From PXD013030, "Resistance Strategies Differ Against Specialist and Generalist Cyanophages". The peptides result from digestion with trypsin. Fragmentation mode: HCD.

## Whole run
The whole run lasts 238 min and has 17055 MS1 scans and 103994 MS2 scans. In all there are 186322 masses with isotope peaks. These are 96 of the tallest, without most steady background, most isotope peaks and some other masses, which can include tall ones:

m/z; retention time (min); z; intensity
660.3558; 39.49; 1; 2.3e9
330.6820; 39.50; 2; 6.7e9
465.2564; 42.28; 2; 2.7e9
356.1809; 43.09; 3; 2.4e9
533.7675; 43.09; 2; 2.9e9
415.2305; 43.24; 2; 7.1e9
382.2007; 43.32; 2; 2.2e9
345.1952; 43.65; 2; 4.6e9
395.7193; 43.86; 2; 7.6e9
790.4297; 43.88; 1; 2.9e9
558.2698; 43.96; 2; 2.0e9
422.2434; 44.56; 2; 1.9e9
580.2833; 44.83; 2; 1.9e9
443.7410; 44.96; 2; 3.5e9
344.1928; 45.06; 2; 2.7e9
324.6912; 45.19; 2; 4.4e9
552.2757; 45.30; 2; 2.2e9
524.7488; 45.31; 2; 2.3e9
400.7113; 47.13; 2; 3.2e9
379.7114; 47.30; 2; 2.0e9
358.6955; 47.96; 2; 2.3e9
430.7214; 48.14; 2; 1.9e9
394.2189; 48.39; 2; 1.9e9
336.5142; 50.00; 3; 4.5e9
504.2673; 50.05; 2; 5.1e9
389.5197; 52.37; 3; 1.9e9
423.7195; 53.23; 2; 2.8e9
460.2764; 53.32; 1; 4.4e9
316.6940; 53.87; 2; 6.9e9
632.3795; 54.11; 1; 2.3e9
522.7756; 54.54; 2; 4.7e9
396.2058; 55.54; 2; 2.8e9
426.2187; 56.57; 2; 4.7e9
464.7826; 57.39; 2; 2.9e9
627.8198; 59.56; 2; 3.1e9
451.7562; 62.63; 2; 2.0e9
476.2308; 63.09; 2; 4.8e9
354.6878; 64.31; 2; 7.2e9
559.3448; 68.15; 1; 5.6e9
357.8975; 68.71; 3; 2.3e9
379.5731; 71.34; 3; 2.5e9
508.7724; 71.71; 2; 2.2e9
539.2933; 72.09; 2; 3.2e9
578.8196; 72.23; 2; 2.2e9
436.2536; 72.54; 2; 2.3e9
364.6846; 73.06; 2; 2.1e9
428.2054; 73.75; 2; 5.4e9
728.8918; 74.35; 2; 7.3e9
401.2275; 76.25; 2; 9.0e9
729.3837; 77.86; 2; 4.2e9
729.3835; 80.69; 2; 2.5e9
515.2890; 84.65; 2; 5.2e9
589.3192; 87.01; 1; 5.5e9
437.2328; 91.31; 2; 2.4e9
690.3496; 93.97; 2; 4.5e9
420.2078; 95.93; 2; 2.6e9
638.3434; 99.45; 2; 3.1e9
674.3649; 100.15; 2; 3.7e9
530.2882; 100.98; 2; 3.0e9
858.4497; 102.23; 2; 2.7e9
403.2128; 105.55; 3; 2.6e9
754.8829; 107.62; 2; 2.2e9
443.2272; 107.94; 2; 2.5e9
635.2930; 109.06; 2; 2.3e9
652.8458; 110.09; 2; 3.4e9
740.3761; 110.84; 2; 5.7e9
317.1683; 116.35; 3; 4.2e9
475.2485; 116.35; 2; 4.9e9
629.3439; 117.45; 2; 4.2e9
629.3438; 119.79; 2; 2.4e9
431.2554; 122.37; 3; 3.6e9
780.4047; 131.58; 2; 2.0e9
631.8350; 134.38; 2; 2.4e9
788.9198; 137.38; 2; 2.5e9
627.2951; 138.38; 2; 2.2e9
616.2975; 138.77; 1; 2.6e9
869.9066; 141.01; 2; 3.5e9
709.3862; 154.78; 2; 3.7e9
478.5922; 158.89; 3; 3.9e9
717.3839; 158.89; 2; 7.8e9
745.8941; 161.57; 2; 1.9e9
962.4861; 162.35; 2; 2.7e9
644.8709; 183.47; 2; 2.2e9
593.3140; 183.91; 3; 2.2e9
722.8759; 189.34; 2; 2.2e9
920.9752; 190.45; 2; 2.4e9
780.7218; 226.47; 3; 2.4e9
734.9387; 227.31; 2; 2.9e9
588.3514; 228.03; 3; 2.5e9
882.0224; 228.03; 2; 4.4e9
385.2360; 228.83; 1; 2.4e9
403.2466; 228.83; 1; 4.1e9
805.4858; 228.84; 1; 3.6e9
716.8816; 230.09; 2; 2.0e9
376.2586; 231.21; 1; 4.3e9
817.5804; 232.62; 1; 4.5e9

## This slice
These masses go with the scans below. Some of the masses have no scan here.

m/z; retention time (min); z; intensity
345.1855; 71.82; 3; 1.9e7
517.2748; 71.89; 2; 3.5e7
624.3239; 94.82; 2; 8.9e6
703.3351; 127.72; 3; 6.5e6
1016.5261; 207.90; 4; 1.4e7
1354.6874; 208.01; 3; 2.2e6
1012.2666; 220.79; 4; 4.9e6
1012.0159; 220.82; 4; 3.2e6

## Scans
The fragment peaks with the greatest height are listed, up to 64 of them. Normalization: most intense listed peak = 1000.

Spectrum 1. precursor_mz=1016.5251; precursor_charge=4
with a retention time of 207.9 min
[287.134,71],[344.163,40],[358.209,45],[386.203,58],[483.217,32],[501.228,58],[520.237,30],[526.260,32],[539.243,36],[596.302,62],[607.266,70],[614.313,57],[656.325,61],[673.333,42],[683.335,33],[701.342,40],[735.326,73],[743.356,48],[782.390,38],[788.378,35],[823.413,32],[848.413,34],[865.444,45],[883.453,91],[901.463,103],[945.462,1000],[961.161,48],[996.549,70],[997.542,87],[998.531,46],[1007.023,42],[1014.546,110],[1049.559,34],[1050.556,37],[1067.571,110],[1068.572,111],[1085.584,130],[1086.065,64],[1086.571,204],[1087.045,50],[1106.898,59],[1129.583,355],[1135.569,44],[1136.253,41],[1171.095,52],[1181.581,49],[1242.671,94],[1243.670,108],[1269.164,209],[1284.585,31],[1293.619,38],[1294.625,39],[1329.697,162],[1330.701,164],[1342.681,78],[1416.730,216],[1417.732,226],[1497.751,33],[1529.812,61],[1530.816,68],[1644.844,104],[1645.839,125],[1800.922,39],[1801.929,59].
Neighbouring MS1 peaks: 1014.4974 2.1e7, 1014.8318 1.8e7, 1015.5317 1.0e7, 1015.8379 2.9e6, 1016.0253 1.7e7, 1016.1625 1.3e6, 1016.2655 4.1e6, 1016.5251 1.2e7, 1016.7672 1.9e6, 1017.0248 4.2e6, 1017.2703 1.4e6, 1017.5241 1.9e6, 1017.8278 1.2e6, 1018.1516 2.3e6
Match: EQLDAVSPGLGNPVM[Oxidation]PVAVSVEEPEDEREELLVTLQR picked at isotope +2
Chance of being right: 85%
Alternative assignments: something unlisted - 15%
Fragment annotation:
539.243 b5-H2O
656.325 b6
743.356 b7
1106.898 y30³⁺
1135.569 y19²⁺
1171.095 y20²⁺
1181.581 b12
1269.164 y22²⁺
1342.681 y23²⁺
1497.751 y26²⁺

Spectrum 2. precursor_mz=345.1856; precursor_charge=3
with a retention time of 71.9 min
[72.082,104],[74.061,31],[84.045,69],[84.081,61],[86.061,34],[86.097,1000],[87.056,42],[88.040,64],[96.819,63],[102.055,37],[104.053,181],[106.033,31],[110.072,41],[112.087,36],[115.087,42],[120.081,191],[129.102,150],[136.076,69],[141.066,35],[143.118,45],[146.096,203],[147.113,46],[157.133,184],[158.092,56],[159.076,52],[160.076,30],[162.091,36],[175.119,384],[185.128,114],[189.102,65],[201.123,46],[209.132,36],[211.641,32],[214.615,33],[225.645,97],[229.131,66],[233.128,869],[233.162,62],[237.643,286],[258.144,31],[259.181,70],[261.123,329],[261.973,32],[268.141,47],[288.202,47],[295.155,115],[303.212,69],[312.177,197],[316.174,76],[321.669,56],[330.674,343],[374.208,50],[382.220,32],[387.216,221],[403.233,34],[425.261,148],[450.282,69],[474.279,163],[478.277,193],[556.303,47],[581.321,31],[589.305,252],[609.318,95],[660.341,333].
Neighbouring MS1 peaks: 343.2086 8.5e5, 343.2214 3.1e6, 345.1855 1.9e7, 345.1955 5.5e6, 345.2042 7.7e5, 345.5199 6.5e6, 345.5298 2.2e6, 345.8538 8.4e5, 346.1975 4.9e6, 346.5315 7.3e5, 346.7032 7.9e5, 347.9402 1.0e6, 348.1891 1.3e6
Match: REAMAWLR picked at isotope +1
Chance of being right: 90%
Fragment annotation:
84.045 immonium E-H2O
86.097 immonium L/I
102.055 immonium E
104.053 immonium M
112.087 immonium R-NH3
158.092 y1-NH3
175.119 y1
229.131 y3-NH3²⁺
237.643 y3²⁺
268.141 b2-H2O
288.202 y2
374.208 y6²⁺
474.279 y3

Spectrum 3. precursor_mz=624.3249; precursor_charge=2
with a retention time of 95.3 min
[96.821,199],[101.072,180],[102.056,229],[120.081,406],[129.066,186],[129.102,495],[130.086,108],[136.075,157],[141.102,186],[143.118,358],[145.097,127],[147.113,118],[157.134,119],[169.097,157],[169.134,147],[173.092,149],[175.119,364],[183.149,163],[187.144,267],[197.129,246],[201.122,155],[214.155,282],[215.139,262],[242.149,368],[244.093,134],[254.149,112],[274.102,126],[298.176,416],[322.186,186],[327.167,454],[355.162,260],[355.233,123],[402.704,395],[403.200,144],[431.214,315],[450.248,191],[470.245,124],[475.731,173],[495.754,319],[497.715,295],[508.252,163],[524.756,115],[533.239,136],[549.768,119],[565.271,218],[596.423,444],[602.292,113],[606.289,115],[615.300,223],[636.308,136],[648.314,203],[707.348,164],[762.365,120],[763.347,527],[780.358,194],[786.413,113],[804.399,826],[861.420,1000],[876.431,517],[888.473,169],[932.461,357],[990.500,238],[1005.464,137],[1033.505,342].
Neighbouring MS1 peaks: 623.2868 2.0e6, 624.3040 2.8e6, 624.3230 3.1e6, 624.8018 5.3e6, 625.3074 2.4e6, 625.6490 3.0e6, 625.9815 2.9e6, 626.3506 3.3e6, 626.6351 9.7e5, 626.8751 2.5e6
Match: LTTAGPAADFQR
Chance of being right: 99%
Fragment annotation:
101.072 immonium Q
120.081 immonium F
175.119 y1
187.144 a2
197.129 b2-H2O
215.139 b2
298.176 b3-H2O
327.167 internal-TAGP
355.162 internal-PAAD
402.704 y7²⁺
431.214 y8²⁺
450.248 y3
508.252 y10-H2O²⁺
565.271 y4
636.308 y5
707.348 y6
804.399 y7
861.420 y8
932.461 y9
1033.505 y10

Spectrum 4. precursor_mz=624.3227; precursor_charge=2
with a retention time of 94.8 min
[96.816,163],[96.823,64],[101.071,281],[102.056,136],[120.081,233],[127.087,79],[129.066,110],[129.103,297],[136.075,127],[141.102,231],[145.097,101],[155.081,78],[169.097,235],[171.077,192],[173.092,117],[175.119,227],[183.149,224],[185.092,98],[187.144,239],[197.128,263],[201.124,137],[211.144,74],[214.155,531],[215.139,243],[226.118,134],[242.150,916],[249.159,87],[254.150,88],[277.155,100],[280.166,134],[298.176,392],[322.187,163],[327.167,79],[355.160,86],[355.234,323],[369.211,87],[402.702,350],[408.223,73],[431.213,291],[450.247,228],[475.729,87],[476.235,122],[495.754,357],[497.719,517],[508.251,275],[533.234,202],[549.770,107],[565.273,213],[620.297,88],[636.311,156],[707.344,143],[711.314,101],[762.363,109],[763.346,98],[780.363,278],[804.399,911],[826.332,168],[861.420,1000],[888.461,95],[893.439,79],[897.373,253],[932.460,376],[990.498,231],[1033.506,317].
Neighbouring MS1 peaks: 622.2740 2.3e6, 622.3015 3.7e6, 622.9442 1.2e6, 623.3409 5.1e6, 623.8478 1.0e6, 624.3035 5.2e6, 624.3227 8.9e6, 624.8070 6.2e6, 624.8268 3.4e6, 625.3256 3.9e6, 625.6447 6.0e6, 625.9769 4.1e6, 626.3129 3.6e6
Same precursor as scan 3 and at about the same time. Recurring here: scan 3's y5, y6, y7, y7²⁺, y8, y8²⁺, y9 and y10.
Match: LTTAGPAADFQR
Chance of being right: 99%
Fragment annotation:
101.071 immonium Q
120.081 immonium F
127.087 internal-GP-CO
129.066 internal-AG
141.102 internal-PA-CO
145.097 internal-TA-CO
155.081 internal-GP
169.097 internal-PA
173.092 internal-TA
175.119 y1
187.144 a2
197.128 b2-H2O
215.139 b2
226.118 internal-AGP
298.176 b3-H2O
327.167 internal-TAGP
355.160 internal-PAAD
369.211 b4-H2O
402.702 y7²⁺
431.213 y8²⁺
450.247 y3
508.251 y10-H2O²⁺
565.273 y4
636.311 y5
707.344 y6
804.399 y7
861.420 y8
932.460 y9
1033.506 y10

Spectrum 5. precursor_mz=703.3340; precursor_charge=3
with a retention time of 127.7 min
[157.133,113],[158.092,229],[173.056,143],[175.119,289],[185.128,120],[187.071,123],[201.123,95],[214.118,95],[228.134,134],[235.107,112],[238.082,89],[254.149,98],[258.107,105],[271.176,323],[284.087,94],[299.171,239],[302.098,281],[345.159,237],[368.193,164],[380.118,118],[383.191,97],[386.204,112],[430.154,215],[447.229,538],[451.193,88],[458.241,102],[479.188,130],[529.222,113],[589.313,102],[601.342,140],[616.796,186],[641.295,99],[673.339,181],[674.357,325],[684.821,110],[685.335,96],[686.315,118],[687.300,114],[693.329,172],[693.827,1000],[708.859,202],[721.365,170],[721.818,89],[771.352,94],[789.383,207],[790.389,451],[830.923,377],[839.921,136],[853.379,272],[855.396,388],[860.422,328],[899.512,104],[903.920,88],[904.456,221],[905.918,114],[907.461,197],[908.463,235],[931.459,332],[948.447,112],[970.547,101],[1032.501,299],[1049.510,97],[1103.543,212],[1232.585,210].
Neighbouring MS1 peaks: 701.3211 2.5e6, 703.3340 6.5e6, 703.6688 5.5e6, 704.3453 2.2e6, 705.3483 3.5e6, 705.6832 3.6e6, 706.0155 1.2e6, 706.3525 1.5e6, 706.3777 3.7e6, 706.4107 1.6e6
Match: DGEQVYAIEATAADGEQK[Carbamidomethyl]R
Chance of being right: 50%
Alternative assignments: DGEQVYAIEATAADGE[Carbamidomethyl]QKR - 20%; something unlisted - 30%
The peaks do not settle the modification site.
Fragment annotation for the leading candidate:
158.092 y1-NH3
173.056 b2
175.119 y1
258.107 internal-AAD
284.087 b3-H2O
302.098 b3
430.154 b4
529.222 b5
616.796 y11²⁺
673.339 y12²⁺
674.357 y5
708.859 y13²⁺
789.383 y6
790.389 y14²⁺
830.923 y15-H2O²⁺
839.921 y15²⁺
860.422 y7
931.459 y8
1032.501 y9
1103.543 y10
1232.585 y11

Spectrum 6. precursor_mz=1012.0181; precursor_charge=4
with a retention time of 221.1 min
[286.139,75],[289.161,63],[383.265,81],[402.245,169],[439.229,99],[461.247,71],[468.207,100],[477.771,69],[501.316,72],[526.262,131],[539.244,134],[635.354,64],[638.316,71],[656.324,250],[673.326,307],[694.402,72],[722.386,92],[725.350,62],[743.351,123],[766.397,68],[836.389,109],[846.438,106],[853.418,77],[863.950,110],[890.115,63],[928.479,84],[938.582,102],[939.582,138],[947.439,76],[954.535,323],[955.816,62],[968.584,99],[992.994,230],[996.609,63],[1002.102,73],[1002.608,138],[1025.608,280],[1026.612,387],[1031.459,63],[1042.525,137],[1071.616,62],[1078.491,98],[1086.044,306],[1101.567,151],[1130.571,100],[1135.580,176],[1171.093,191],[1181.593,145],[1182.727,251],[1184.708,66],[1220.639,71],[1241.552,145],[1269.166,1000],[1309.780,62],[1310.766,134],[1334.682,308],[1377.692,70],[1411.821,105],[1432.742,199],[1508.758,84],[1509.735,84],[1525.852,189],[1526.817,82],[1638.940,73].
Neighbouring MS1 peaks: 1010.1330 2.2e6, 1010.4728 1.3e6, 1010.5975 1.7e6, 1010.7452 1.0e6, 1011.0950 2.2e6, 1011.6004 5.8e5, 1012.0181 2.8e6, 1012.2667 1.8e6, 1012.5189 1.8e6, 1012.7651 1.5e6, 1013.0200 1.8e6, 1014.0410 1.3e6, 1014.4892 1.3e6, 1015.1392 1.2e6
Match: EQLDAVSPGLGNPVMPVAVSVEEPEDEREELLVTLQR
Chance of being right: 90%
Fragment annotation:
286.139 internal-DAV
439.229 internal-PGLGN
468.207 b4-H2O
539.244 b5-H2O
638.316 b6-H2O
656.324 b6
725.350 b7-H2O
743.351 b7
846.438 y22³⁺
863.950 y14²⁺
890.115 y23³⁺
928.479 y15²⁺
992.994 y16²⁺
1042.525 y17²⁺
1086.044 y18²⁺
1101.567 y30³⁺
1130.571 y31³⁺
1135.580 y19²⁺
1171.093 y20²⁺
1181.593 b12
1220.639 y21²⁺
1269.166 y22²⁺
1334.682 y23²⁺
1377.692 b14
1432.742 y25²⁺
1508.758 b15
1509.735 y27-NH3²⁺
Further peaks fit a co-eluting peptide: VIGLLNTQGVSPVQLVLNR, charge 2, m/z 1010.60; its peaks: y2 289.161, b4 383.265, y3 402.245, y4 501.316, y8 938.582, y9 1025.608

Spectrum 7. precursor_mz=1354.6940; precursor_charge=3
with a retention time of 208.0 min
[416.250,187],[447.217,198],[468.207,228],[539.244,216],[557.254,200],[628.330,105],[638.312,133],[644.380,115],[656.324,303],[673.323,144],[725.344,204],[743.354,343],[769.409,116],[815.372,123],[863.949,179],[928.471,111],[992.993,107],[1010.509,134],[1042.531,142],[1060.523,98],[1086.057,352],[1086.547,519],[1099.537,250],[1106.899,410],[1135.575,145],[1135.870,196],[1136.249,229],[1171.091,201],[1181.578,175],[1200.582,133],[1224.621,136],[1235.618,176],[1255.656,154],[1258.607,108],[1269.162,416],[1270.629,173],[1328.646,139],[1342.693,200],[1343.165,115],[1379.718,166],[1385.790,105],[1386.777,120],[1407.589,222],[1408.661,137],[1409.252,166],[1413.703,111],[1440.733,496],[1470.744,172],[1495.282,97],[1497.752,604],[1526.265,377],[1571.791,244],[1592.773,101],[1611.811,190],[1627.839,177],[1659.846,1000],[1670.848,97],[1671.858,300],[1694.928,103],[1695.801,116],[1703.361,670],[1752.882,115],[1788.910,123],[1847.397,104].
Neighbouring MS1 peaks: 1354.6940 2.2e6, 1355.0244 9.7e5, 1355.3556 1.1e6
Match: EQLDAVSPGLGNPVM[Oxidation]PVAVSVEEPEDEREELLVTLQR picked at isotope +1
Chance of being right: 90%
Fragment annotation:
468.207 b4-H2O
539.244 b5-H2O
557.254 b5
628.330 a6
638.312 b6-H2O
656.324 b6
725.344 b7-H2O
743.354 b7
863.949 y14²⁺
928.471 y15²⁺
992.993 y16²⁺
1010.509 b10
1042.531 y17²⁺
1086.057 y18²⁺
1135.575 y19²⁺
1171.091 y20²⁺
1181.578 b12
1269.162 y22²⁺
1440.733 y25²⁺
1497.752 y26²⁺
1526.265 y27²⁺
1611.811 y13-H2O
1627.839 y30-CH4SO²⁺
1659.846 y30²⁺
1703.361 y31²⁺
1752.882 y32²⁺

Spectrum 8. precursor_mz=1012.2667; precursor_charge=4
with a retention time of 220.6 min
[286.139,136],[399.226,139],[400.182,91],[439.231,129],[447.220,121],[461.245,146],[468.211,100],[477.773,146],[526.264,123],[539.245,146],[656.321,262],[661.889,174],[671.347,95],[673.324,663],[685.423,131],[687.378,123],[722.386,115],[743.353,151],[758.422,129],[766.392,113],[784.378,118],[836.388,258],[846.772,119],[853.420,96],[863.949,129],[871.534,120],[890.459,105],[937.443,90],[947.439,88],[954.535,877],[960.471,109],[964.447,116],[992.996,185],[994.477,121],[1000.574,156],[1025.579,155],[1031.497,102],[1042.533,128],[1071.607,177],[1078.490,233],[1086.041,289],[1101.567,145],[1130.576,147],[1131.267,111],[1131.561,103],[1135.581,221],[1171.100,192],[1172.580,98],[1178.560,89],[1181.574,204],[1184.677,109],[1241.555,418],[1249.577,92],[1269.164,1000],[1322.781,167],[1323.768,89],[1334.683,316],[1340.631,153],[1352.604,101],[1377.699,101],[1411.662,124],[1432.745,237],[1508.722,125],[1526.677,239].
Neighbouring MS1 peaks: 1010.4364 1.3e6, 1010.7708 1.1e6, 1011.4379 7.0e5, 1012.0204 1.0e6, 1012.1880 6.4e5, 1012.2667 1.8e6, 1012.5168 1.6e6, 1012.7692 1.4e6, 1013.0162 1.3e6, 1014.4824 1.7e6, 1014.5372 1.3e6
Match: EQLDAVSPGLGNPVMPVAVSVEEPEDEREELLVTLQR picked at isotope +1
Chance of being right: 90%
Fragment annotation:
286.139 internal-DAV
399.226 internal-LDAV
439.231 internal-PGLGN
468.211 b4-H2O
539.245 b5-H2O
656.321 b6
743.353 b7
863.949 y14²⁺
992.996 y16²⁺
1042.533 y17²⁺
1086.041 y18²⁺
1101.567 y30³⁺
1130.576 y31³⁺
1135.581 y19²⁺
1171.100 y20²⁺
1181.574 b12
1269.164 y22²⁺
1334.683 y23²⁺
1377.699 b14
1432.745 y25²⁺
1508.722 b15

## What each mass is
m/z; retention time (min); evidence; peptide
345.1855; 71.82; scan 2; REAMAWLR picked at isotope +1
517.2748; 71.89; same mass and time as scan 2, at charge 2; REAMAWLR picked at isotope +1
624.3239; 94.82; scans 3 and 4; LTTAGPAADFQR
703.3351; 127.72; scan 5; DGEQVYAIEATAADGEQK[Carbamidomethyl]R (uncertain)
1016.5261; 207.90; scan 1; EQLDAVSPGLGNPVM[Oxidation]PVAVSVEEPEDEREELLVTLQR picked at isotope +2
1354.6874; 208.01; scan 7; EQLDAVSPGLGNPVM[Oxidation]PVAVSVEEPEDEREELLVTLQR picked at isotope +1
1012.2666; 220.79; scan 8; EQLDAVSPGLGNPVMPVAVSVEEPEDEREELLVTLQR picked at isotope +1
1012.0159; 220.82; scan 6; EQLDAVSPGLGNPVMPVAVSVEEPEDEREELLVTLQR